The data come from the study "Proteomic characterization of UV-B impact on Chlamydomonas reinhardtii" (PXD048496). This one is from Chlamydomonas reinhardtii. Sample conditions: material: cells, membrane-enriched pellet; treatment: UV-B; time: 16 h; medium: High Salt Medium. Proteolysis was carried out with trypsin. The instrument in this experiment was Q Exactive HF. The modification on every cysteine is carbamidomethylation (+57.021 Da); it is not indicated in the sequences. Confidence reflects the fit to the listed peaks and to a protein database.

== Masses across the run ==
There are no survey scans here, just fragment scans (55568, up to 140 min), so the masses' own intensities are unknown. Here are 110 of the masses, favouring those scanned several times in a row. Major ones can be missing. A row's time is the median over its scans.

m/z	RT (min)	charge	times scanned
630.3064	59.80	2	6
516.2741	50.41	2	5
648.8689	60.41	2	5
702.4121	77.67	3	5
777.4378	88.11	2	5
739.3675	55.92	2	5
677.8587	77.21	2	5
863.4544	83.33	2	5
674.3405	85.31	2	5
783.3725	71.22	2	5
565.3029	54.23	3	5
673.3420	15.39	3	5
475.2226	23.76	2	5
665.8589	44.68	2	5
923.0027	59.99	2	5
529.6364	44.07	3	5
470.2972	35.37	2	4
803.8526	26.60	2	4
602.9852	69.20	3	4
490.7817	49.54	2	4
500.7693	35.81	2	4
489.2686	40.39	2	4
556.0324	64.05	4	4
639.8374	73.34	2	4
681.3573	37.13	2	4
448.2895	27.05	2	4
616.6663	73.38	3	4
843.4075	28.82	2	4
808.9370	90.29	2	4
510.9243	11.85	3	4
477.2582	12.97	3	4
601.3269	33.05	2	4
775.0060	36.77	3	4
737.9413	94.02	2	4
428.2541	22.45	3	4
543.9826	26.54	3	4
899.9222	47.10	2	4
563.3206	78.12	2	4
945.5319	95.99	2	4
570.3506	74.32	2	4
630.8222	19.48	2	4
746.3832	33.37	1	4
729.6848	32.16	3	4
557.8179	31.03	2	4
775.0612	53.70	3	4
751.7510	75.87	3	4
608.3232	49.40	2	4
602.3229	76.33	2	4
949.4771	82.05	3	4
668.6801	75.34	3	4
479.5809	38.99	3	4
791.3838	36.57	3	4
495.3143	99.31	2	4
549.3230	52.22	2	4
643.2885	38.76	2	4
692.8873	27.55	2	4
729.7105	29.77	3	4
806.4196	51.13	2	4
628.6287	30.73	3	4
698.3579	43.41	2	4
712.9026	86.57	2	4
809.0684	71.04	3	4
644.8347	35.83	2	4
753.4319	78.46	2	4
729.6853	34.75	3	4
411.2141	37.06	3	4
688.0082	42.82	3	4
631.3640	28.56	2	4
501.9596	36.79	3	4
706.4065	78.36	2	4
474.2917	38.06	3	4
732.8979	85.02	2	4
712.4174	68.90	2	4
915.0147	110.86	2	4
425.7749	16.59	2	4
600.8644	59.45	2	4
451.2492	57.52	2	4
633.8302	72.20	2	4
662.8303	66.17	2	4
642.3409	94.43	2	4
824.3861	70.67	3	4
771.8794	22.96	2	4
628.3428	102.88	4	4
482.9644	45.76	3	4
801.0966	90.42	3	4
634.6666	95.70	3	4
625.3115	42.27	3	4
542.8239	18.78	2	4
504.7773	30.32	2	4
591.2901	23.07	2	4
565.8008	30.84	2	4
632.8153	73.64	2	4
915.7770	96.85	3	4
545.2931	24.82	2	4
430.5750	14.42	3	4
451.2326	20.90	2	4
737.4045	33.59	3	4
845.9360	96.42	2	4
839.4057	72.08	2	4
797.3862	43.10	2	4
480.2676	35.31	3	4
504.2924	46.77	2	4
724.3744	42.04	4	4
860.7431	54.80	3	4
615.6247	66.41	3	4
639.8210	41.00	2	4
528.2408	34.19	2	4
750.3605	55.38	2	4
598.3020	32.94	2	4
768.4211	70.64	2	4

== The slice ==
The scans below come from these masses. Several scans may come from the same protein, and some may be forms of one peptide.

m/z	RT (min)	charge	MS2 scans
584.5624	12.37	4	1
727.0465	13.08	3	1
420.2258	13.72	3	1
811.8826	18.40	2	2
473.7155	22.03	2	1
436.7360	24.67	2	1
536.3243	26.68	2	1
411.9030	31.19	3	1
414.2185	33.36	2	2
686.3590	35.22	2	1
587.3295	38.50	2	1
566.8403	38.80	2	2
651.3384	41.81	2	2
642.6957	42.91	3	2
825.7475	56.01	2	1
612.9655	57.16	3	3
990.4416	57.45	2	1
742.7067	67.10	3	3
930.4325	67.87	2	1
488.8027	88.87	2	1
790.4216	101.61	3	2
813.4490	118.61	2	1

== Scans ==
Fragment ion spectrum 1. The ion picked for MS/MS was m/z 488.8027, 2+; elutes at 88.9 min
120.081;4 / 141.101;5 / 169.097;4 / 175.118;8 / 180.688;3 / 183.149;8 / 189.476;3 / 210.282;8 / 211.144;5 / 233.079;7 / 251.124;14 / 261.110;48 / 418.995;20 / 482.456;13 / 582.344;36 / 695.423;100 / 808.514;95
Best match: APLLFFLR (very strong)
What each peak is: 175.118 is y1 | 582.344 is y4 | 695.423 is y5 | 808.514 is y6 | 169.097 is b2 | 141.101 is a2 | 183.149 is internal PL-CO | 211.144 is internal PL | 120.081 is F immonium

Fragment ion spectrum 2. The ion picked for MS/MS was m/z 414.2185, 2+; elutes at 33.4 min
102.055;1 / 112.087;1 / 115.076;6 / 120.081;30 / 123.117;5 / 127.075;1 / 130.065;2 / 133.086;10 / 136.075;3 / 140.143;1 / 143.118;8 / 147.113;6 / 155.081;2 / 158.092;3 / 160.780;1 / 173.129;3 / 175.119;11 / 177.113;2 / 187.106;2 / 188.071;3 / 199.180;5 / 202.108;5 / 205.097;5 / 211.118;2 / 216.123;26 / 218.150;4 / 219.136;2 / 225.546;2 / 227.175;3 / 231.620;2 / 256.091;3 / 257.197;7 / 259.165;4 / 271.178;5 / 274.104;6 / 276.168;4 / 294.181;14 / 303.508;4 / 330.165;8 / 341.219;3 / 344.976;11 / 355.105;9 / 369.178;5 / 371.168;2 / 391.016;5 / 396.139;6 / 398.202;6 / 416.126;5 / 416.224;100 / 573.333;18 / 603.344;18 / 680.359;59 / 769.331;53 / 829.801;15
Best match: FGESLFK (moderate)
What each peak is: 147.113 is y1 | 294.181 is y2 | 680.359 is y6 | 205.097 is b2 | 256.091 is internal GES-H2O | 274.104 is internal GES | 330.165 is internal ESL | 102.055 is E immonium | 120.081 is F immonium

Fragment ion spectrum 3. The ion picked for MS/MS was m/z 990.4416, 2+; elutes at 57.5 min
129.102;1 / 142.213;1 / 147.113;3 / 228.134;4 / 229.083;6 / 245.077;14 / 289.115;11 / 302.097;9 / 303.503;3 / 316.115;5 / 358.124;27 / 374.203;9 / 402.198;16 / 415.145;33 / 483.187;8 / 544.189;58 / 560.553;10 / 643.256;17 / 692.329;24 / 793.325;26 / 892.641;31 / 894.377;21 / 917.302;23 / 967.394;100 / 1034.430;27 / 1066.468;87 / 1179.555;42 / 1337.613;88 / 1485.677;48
Best match: [Acetyl]-ADEGEVSALVCDNGSGMVK (very strong)
What each peak is: 147.113 is y1 | 692.329 is y7 | 967.394 is y9 | 1066.468 is y10 | 1179.555 is y11 | 1337.613 is y13 | 229.083 is b2 | 358.124 is b3 | 415.145 is b4 | 544.189 is b5 | 643.256 is b6 | 129.102 is y1-H2O | 245.077 is internal DE | 302.097 is internal DEG | 316.115 is internal EGE

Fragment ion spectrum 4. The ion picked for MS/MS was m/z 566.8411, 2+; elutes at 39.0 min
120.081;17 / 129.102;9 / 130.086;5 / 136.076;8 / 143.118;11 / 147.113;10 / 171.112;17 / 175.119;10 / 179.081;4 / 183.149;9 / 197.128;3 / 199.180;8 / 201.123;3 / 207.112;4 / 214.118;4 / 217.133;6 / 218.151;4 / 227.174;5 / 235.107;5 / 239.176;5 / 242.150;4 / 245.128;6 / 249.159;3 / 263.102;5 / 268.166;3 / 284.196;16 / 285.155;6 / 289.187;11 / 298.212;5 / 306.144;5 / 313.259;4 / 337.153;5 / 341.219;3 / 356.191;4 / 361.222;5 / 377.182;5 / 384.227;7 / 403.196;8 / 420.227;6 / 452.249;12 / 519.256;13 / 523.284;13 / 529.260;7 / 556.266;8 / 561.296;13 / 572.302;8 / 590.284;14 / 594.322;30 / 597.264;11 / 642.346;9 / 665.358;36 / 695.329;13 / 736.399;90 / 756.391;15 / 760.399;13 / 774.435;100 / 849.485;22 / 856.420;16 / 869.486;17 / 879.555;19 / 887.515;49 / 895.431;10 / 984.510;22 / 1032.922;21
Best match: AVLLAAAAYAAK (very strong)
What each peak is: 147.113 is y1 | 218.151 is y2 | 289.187 is y3 | 452.249 is y4 | 523.284 is y5 | 594.322 is y6 | 665.358 is y7 | 736.399 is y8 | 849.485 is y9 | 171.112 is b2 | 284.196 is b3 | 129.102 is y1-H2O | 130.086 is y1-NH3 | 201.123 is y2-NH3 | 143.118 is a2 | 214.118 is internal AAA | 285.155 is internal AAAA | 298.212 is internal LLA | 306.144 is internal AAY | 377.182 is internal AAAY | 136.076 is Y immonium

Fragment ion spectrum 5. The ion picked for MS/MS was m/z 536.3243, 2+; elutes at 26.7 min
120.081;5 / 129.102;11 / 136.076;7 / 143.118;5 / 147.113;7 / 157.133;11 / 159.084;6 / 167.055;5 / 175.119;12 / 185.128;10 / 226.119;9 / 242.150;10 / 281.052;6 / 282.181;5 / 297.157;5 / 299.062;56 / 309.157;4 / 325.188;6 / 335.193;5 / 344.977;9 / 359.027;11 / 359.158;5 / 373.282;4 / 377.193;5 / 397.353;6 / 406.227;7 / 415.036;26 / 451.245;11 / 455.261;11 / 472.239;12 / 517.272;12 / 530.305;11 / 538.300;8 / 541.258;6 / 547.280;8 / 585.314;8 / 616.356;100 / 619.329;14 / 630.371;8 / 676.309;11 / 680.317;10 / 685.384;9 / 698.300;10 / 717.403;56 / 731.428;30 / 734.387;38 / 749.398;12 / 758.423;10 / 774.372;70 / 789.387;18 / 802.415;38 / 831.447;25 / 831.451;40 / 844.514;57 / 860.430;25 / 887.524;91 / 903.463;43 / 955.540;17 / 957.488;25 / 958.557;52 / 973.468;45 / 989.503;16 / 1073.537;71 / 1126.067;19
Best match: LAGLTPLASTK (very strong)
What each peak is: 147.113 is y1 | 335.193 is y3 | 406.227 is y4 | 717.403 is y7 | 887.524 is y9 | 958.557 is y10 | 185.128 is b2 | 242.150 is b3 | 129.102 is y1-H2O | 157.133 is a2 | 282.181 is internal PLA

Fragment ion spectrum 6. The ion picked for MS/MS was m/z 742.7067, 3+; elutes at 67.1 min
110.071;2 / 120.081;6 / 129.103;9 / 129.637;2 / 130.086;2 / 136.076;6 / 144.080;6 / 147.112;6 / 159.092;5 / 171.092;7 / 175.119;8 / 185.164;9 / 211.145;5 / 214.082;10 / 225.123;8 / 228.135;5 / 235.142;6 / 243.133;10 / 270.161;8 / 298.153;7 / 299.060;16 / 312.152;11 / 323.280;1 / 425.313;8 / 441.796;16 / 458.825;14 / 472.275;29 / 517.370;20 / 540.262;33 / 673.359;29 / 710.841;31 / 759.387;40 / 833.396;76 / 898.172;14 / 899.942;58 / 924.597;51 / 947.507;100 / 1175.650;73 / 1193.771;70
Best match: unassigned

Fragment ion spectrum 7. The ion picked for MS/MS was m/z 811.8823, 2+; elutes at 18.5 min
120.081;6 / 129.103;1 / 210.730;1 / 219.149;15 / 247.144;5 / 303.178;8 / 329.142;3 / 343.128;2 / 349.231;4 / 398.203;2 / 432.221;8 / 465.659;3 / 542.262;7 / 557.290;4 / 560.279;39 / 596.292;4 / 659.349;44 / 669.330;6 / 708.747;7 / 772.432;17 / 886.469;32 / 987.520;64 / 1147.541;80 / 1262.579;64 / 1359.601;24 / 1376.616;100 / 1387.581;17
Best match: FVNDCTNLVQEQR (very strong)
What each peak is: 303.178 is y2 | 432.221 is y3 | 560.279 is y4 | 659.349 is y5 | 772.432 is y6 | 886.469 is y7 | 987.520 is y8 | 1147.541 is y9 | 1262.579 is y10 | 1376.616 is y11 | 247.144 is b2 | 542.262 is y4-H2O | 1359.601 is y11-NH3 | 219.149 is a2 | 329.142 is internal VND | 120.081 is F immonium

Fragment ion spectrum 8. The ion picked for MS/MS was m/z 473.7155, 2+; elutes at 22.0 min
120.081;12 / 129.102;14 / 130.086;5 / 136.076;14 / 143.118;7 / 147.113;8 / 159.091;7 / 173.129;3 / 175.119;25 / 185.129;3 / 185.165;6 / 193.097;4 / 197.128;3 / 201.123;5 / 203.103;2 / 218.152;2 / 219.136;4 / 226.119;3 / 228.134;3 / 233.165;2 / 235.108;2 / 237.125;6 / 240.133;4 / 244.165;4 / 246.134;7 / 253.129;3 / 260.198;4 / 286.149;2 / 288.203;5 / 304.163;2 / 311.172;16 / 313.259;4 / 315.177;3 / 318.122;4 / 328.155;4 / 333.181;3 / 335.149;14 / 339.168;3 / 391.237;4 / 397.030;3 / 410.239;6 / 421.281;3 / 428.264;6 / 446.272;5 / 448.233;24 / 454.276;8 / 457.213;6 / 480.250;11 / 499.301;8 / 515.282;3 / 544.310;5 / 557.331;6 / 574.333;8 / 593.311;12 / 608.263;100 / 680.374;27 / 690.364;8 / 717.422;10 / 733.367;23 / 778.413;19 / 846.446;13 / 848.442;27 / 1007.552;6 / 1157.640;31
Best match: [Gln->pyro-Glu]-QGGICICR (very strong)
What each peak is: 175.119 is y1 | 335.149 is y2 | 448.233 is y3 | 608.263 is y4 | 339.168 is b4 | 318.122 is y2-NH3 | 311.172 is a4 | 228.134 is internal GGI

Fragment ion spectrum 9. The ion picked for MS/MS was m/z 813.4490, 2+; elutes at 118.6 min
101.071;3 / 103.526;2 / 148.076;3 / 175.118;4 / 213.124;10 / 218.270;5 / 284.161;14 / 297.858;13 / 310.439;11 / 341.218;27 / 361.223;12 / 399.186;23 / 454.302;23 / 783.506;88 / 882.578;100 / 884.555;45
Best match: [Formyl]-LAADVMDVPTLIIAR (weak)
What each peak is: 175.118 is y1 | 783.506 is y7 | 882.578 is y8 | 213.124 is b2 | 284.161 is b3 | 399.186 is b4

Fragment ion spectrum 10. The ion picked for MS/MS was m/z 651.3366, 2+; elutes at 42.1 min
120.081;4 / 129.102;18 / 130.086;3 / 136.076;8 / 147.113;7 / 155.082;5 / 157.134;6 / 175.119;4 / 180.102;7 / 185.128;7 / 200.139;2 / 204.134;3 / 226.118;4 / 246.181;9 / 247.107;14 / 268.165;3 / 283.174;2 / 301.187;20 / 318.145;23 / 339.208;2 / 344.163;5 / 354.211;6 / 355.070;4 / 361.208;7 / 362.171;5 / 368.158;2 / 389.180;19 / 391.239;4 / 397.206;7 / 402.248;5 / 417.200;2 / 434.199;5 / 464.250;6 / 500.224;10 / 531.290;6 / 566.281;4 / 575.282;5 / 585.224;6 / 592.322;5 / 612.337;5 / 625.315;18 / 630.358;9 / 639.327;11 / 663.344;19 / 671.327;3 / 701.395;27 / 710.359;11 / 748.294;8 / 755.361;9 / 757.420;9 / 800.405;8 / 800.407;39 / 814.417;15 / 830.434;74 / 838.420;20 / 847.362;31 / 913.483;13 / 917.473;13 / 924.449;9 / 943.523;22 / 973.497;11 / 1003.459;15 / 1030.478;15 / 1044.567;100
Best match: [Formyl]-FAAAIHAQYPGK (strong)
What each peak is: 147.113 is y1 | 204.134 is y2 | 301.187 is y3 | 464.250 is y4 | 663.344 is y6 | 800.405 is y7 | 913.483 is y8 | 247.107 is b2 | 318.145 is b3 | 389.180 is b4 | 639.327 is b6 | 710.359 is b7 | 838.420 is b8 | 129.102 is y1-H2O | 130.086 is y1-NH3 | 283.174 is y3-H2O | 575.282 is y5-NH3 | 500.224 is internal HAQY | 120.081 is F immonium | 136.076 is Y immonium

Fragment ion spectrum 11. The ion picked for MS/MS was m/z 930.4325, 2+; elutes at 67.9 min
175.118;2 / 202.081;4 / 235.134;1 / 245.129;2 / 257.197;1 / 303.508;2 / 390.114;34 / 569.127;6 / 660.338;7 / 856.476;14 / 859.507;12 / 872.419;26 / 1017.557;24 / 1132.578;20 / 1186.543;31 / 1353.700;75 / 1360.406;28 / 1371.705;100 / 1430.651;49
Best match: SNLDPFGEQPDGELWR (strong)
What each peak is: 175.118 is y1 | 660.338 is y5 | 872.419 is y7 | 1186.543 is y10 | 1430.651 is y12 | 202.081 is b2

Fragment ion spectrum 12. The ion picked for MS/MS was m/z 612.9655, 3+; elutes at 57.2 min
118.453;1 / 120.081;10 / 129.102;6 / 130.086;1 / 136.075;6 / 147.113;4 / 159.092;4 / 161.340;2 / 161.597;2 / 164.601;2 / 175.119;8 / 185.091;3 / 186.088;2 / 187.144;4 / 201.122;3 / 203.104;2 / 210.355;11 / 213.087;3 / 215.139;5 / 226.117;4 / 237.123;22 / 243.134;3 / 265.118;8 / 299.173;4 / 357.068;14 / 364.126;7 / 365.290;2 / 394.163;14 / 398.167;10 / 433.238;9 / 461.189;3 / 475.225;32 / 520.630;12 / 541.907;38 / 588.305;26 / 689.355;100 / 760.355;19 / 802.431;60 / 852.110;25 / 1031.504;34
Best match: TYELPDGQMITIGNER (strong)
What each peak is: 175.119 is y1 | 475.225 is y4 | 588.305 is y5 | 689.355 is y6 | 802.431 is y7 | 265.118 is b2 | 394.163 is b3 | 237.123 is a2 | 185.091 is internal PD-CO | 186.088 is internal GQ | 187.144 is internal IT-CO | 213.087 is internal PD | 215.139 is internal IT | 243.134 is internal EL | 398.167 is internal PDGQ | 136.075 is Y immonium

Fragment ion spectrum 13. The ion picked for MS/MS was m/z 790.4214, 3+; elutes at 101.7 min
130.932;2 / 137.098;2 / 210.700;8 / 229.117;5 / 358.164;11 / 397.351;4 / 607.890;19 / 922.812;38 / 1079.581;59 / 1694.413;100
Best match: IDEFIIFDPLSQDQIAHIVR (weak)
What each peak is: 1079.581 is y9 | 229.117 is b2 | 358.164 is b3

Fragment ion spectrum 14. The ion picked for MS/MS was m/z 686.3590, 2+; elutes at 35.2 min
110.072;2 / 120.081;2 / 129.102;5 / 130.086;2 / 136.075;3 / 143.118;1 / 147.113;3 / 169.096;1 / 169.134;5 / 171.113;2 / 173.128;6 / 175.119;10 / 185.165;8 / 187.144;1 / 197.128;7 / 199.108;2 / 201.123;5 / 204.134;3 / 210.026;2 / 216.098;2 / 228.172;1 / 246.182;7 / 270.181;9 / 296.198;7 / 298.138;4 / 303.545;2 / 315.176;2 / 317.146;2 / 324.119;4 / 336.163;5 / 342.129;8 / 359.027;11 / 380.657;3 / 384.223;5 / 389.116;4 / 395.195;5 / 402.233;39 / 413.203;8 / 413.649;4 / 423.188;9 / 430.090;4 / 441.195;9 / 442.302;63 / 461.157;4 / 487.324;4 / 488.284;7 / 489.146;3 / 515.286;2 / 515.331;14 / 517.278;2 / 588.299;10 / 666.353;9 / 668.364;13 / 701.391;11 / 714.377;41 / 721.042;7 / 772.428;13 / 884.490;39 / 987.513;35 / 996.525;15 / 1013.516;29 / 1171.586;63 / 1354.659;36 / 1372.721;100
Best match: SISAEGLPEAIER (very strong)
What each peak is: 175.119 is y1 | 488.284 is y4 | 714.377 is y6 | 884.490 is y8 | 1013.516 is y9 | 1171.586 is y11 | 201.123 is b2 | 173.128 is a2 | 298.138 is internal PEA
Likely interfering peptide: VIGINTAIADPTGK (2+, m/z 685.39): 147.113 is y1 | 204.134 is y2 | 270.181 is b3 | 402.233 is y4 | 588.299 is y6 | 987.513 is y10

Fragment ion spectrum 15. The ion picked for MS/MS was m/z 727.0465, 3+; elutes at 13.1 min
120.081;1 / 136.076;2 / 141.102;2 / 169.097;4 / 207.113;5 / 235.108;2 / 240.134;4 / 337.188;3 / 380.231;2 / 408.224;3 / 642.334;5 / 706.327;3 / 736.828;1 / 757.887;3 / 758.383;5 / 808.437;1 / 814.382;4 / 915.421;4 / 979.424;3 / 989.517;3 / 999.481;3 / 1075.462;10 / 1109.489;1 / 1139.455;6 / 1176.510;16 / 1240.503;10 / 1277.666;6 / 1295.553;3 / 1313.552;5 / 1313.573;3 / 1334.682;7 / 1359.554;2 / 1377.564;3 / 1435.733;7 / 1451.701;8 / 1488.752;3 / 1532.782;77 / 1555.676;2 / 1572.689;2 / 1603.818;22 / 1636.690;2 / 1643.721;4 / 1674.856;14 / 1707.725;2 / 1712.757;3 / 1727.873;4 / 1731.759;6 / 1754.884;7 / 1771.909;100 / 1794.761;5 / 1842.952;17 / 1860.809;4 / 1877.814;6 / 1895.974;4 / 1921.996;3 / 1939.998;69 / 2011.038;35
Best match: APAPAPAAPTGPSSPTPGPRPER (very strong)
What each peak is: 808.437 is y7 | 1277.666 is y12 | 1334.682 is y13 | 1435.733 is y14 | 1532.782 is y15 | 1603.818 is y16 | 1674.856 is y17 | 1771.909 is y18 | 1842.952 is y19 | 1939.998 is y20 | 2011.038 is y21 | 169.097 is b2 | 240.134 is b3 | 337.188 is b4 | 408.224 is b5 | 989.517 is y9-NH3 | 757.887 is y15-H2O++ | 758.383 is y15-NH3++ | 1754.884 is y18-NH3 | 1921.996 is y20-H2O | 141.102 is a2 | 380.231 is a5
Likely interfering peptide: AYFSATSAHTCTGDGNAM[Oxidation]AAR (3+, m/z 725.98): 235.108 is b2 | 706.327 is y7 | 979.424 is y10 | 1139.455 is y11 | 1240.503 is y12 | 1377.564 is y13 | 1636.690 is y16 | 1707.725 is y17 | 1794.761 is y18

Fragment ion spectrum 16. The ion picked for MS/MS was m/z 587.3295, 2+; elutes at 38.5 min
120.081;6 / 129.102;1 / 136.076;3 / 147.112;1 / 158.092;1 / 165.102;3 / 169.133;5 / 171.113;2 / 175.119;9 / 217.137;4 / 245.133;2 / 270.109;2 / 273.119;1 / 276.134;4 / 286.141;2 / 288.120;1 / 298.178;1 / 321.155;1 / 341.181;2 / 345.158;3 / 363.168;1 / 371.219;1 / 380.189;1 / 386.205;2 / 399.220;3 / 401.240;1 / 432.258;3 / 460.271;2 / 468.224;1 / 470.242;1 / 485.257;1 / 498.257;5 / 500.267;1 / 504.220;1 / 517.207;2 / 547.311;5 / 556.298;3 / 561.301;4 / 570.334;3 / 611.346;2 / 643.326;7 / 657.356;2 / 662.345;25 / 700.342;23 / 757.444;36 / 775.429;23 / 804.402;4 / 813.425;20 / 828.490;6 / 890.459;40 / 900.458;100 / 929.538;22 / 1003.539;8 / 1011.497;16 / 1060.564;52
Best match: IGLDLTESAVR (very strong)
What each peak is: 175.119 is y1 | 432.258 is y4 | 561.301 is y5 | 662.345 is y6 | 775.429 is y7 | 890.459 is y8 | 1003.539 is y9 | 1060.564 is y10 | 171.113 is b2 | 399.220 is b4 | 900.458 is b9 | 158.092 is y1-NH3 | 270.109 is internal ESA-H2O | 286.141 is internal GLD | 288.120 is internal ESA

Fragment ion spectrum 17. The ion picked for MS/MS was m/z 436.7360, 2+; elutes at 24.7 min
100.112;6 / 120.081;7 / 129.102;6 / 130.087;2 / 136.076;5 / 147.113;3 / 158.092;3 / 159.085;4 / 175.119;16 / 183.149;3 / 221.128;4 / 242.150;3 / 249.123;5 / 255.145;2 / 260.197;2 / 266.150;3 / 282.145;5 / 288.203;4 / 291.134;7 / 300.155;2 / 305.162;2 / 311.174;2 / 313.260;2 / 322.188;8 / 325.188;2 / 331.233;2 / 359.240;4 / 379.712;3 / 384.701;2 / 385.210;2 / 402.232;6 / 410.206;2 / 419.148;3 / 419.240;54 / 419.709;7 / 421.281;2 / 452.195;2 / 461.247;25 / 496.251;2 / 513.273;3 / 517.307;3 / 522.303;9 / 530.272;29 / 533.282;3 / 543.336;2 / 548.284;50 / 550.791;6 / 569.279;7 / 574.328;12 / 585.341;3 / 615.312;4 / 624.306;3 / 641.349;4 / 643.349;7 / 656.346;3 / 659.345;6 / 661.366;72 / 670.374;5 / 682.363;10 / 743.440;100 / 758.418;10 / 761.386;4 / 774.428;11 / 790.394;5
Best match: NPLEPFR (very strong)
What each peak is: 175.119 is y1 | 322.188 is y2 | 419.240 is y3 | 548.284 is y4 | 661.366 is y5 | 758.418 is y6 | 379.712 is y6++ | 325.188 is b3 | 158.092 is y1-NH3 | 305.162 is y2-NH3 | 530.272 is y4-H2O | 120.081 is F immonium

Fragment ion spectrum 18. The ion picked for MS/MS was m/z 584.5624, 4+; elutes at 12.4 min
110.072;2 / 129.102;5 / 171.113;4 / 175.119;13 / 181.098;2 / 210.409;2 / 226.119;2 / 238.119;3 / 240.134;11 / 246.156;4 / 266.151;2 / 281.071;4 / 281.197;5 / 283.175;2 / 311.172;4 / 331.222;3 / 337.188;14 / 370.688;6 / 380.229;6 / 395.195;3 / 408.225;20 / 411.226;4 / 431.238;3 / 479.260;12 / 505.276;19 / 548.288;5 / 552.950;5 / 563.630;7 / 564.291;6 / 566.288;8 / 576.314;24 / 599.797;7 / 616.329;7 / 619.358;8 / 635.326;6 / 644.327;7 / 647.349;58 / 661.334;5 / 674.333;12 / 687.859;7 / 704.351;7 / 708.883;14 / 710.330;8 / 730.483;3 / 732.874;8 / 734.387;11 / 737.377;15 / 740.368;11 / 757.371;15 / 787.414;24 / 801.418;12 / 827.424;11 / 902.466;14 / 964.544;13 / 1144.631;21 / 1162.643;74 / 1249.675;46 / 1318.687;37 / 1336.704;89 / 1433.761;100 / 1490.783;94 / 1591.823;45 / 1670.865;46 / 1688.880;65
Against scan 15, this peptide measures about 156.10 Da heavier. Recurring here: scan 15's b3, b4 and b5. Shifted by that mass: that scan's y7 to 964.544 (y8 here), y12 to 1433.761 (y13 here), y13 to 1490.783 (y14 here), y14 to 1591.823 (y15 here), y15 to 1688.880 (y16 here).
Best match: APAPAPAAPTGPSSPTPGPRPERR (very strong)
What each peak is: 175.119 is y1 | 331.222 is y2 | 964.544 is y8 | 1162.643 is y10 | 1249.675 is y11 | 1336.704 is y12 | 1433.761 is y13 | 1490.783 is y14 | 1591.823 is y15 | 1688.880 is y16 | 563.630 is y16+++ | 240.134 is b3 | 337.188 is b4 | 408.225 is b5 | 505.276 is b6 | 576.314 is b7 | 647.349 is b8 | 902.466 is b11 | 1144.631 is y10-H2O | 1318.687 is y12-H2O | 737.377 is y14-NH3++ | 787.414 is y15-H2O++ | 1670.865 is y16-H2O | 380.229 is a5 | 619.358 is a8 | 266.151 is internal PAP | 311.172 is internal APAA

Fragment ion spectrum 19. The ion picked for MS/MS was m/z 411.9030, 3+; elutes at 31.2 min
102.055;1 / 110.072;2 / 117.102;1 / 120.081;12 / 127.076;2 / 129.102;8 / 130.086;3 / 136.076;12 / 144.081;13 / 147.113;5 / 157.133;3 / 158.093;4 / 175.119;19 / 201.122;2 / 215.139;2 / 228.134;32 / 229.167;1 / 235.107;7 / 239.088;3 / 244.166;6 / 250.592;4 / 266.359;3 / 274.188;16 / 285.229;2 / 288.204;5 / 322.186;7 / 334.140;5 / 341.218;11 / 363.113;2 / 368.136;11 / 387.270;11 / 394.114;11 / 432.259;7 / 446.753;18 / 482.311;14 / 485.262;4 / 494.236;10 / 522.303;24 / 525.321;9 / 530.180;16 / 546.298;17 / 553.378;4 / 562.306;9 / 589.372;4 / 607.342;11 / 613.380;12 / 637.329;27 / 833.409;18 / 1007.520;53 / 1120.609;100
Best match: LLDRVDAYIR (very strong)
What each peak is: 175.119 is y1 | 288.204 is y2 | 522.303 is y4 | 637.329 is y5 | 446.753 is y7++ | 1007.520 is y8 | 1120.609 is y9 | 158.093 is y1-NH3 | 235.107 is internal AY | 136.076 is Y immonium

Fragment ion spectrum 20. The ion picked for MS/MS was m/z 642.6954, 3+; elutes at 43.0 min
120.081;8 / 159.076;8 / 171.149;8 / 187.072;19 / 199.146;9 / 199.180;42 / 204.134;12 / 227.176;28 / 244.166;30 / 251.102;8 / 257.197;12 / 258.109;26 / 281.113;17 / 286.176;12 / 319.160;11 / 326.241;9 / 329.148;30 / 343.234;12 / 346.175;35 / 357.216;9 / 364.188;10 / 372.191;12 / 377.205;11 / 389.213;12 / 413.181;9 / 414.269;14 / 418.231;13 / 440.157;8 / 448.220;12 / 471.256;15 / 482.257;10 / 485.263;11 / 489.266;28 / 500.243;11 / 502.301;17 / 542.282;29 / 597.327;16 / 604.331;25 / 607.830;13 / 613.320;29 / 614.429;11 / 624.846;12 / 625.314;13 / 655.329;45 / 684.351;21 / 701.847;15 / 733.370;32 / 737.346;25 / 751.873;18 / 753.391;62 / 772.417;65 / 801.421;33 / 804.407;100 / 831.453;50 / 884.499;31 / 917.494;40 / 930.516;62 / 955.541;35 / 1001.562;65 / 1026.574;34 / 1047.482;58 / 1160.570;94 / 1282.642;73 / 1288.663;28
Best match: LIVVVNKLDCPSVAVDGK (very strong)
What each peak is: 204.134 is y2 | 319.160 is y3 | 418.231 is y4 | 489.266 is y5 | 772.417 is y8 | 1047.482 is y10 | 1160.570 is y11 | 1288.663 is y12 | 701.847 is y13++ | 227.176 is b2 | 326.241 is b3 | 471.256 is y5-H2O | 199.180 is a2 | 357.216 is internal KLD

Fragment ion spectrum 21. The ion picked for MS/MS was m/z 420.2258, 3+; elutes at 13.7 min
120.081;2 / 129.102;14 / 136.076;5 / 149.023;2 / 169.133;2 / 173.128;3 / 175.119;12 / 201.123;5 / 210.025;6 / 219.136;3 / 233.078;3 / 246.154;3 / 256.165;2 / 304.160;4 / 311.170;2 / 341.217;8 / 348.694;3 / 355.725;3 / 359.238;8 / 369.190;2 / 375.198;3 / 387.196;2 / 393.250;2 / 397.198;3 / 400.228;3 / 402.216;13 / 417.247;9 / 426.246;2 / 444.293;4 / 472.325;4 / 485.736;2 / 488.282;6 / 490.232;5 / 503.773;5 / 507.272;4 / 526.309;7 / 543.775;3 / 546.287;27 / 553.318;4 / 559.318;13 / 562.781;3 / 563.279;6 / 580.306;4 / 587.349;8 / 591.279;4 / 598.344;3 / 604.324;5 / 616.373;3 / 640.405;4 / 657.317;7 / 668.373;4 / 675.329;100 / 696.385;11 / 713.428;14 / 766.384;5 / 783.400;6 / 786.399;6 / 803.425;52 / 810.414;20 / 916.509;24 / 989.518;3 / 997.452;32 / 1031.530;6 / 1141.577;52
Best match: VQDLKEEIER (very strong)
What each peak is: 175.119 is y1 | 304.160 is y2 | 417.247 is y3 | 546.287 is y4 | 675.329 is y5 | 803.425 is y6 | 402.216 is y6++ | 916.509 is y7 | 1031.530 is y8 | 580.306 is y9++ | 657.317 is y5-H2O | 786.399 is y6-NH3 | 1141.577 is y9-H2O
Likely interfering peptide: IRQQAADLIAR (3+, m/z 418.91): 246.154 is y2 | 359.238 is y3 | 472.325 is y4 | 526.309 is b4 | 587.349 is y5

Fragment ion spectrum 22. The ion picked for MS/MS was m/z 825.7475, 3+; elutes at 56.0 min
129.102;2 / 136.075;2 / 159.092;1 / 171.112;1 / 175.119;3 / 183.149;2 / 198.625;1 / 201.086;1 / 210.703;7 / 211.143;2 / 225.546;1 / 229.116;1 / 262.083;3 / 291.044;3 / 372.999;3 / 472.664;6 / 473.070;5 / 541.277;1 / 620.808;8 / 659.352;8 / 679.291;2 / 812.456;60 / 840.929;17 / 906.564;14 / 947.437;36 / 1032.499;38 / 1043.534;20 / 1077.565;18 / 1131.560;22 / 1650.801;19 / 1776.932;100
Best match: AVNDRYEALVEATCAPEAGAVLR (strong)
What each peak is: 175.119 is y1 | 812.456 is y8 | 1043.534 is y10 | 171.112 is b2 | 1032.499 is b9 | 1131.560 is b10 | 136.075 is Y immonium

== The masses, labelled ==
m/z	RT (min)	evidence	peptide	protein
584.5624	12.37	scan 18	APAPAPAAPTGPSSPTPGPRPERR	dihydrolipoyllysine-residue succinyltransferase (A8ITS8)
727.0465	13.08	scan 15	APAPAPAAPTGPSSPTPGPRPER	dihydrolipoyllysine-residue succinyltransferase (A8ITS8)
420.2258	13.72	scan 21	VQDLKEEIER	Clp R domain-containing protein (A0A2K3E193)
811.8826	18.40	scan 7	FVNDCTNLVQEQR	Uncharacterized protein (A8J538)
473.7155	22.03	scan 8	[Gln->pyro-Glu]-QGGICICR	Tr-type G domain-containing protein (A0A2K3DPW5)
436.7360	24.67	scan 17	NPLEPFR	Tr-type G domain-containing protein (A0A2K3DPW5)
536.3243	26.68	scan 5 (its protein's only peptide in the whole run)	LAGLTPLASTK	Flavin reductase like domain-containing protein (A0A2K3DJM3) (rests on one peptide)
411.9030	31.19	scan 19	LLDRVDAYIR	Clp R domain-containing protein (A0A2K3E193)
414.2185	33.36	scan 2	FGESLFK (uncertain)	Clp R domain-containing protein (A0A2K3E193), if the peptide is right
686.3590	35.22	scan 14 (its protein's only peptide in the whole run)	SISAEGLPEAIER	Uncharacterized protein (A0A2K3CTC6) (rests on one peptide)
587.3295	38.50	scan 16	IGLDLTESAVR	Clp R domain-containing protein (A0A2K3E193)
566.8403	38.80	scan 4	AVLLAAAAYAAK	Uncharacterized protein (A8J538)
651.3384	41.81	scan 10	[Formyl]-FAAAIHAQYPGK	isocitrate lyase (A8J244)
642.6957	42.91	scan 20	LIVVVNKLDCPSVAVDGK	Tr-type G domain-containing protein (A0A2K3DPW5)
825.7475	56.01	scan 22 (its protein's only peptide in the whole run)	AVNDRYEALVEATCAPEAGAVLR	Tocopherol cyclase (A0A2K3E5Q7) (rests on one peptide)
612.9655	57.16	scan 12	TYELPDGQMITIGNER	Actin (P53498)
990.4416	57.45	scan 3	[Acetyl]-ADEGEVSALVCDNGSGMVK	Actin (P53498)
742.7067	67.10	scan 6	no label	-
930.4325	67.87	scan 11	SNLDPFGEQPDGELWR	CrMRP2
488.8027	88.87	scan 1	APLLFFLR	CrMRP2
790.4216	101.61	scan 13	IDEFIIFDPLSQDQIAHIVR (uncertain)	Clp R domain-containing protein (A0A2K3E193), if the peptide is right
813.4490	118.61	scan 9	[Formyl]-LAADVMDVPTLIIAR (only a guess)	isocitrate lyase (A8J244), if the peptide is right

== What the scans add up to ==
- Scans 1 and 11: 2 peptides of Putative ABC transporter (CrMRP2, Q50JT7). These scans cover residues 888-895 and 1254-1269 of its 1416 residues.
- Scans 3 and 12: 2 peptides of Actin (P53498). These scans cover residues 2-20 and 241-256 of its 377 residues.
- Scans 4 and 7: 2 peptides of Uncharacterized protein (CHLRE_09g417200v5, A8J538). These scans cover residues 42-54 and 138-149 of its 420 residues.
- Scans 8, 17 and 20: 3 peptides of Tr-type G domain-containing protein (CHLRE_06g284750v5, A0A2K3DPW5). These scans cover residues 284-301, 372-378 and 525-532 of its 574 residues.
- Scans 15 and 18: 2 peptides of dihydrolipoyllysine-residue succinyltransferase (CHLRE_07g343700v5, A8ITS8). These scans cover residues 200-223 of its 450 residues.
- Scans 16, 19 and 21: 3 peptides of Clp R domain-containing protein (CHLRE_02g090850v5, A0A2K3E193). These scans cover residues 158-167, 572-581 and 904-914 of its 1012 residues. Scans 2 and 13 may belong here too.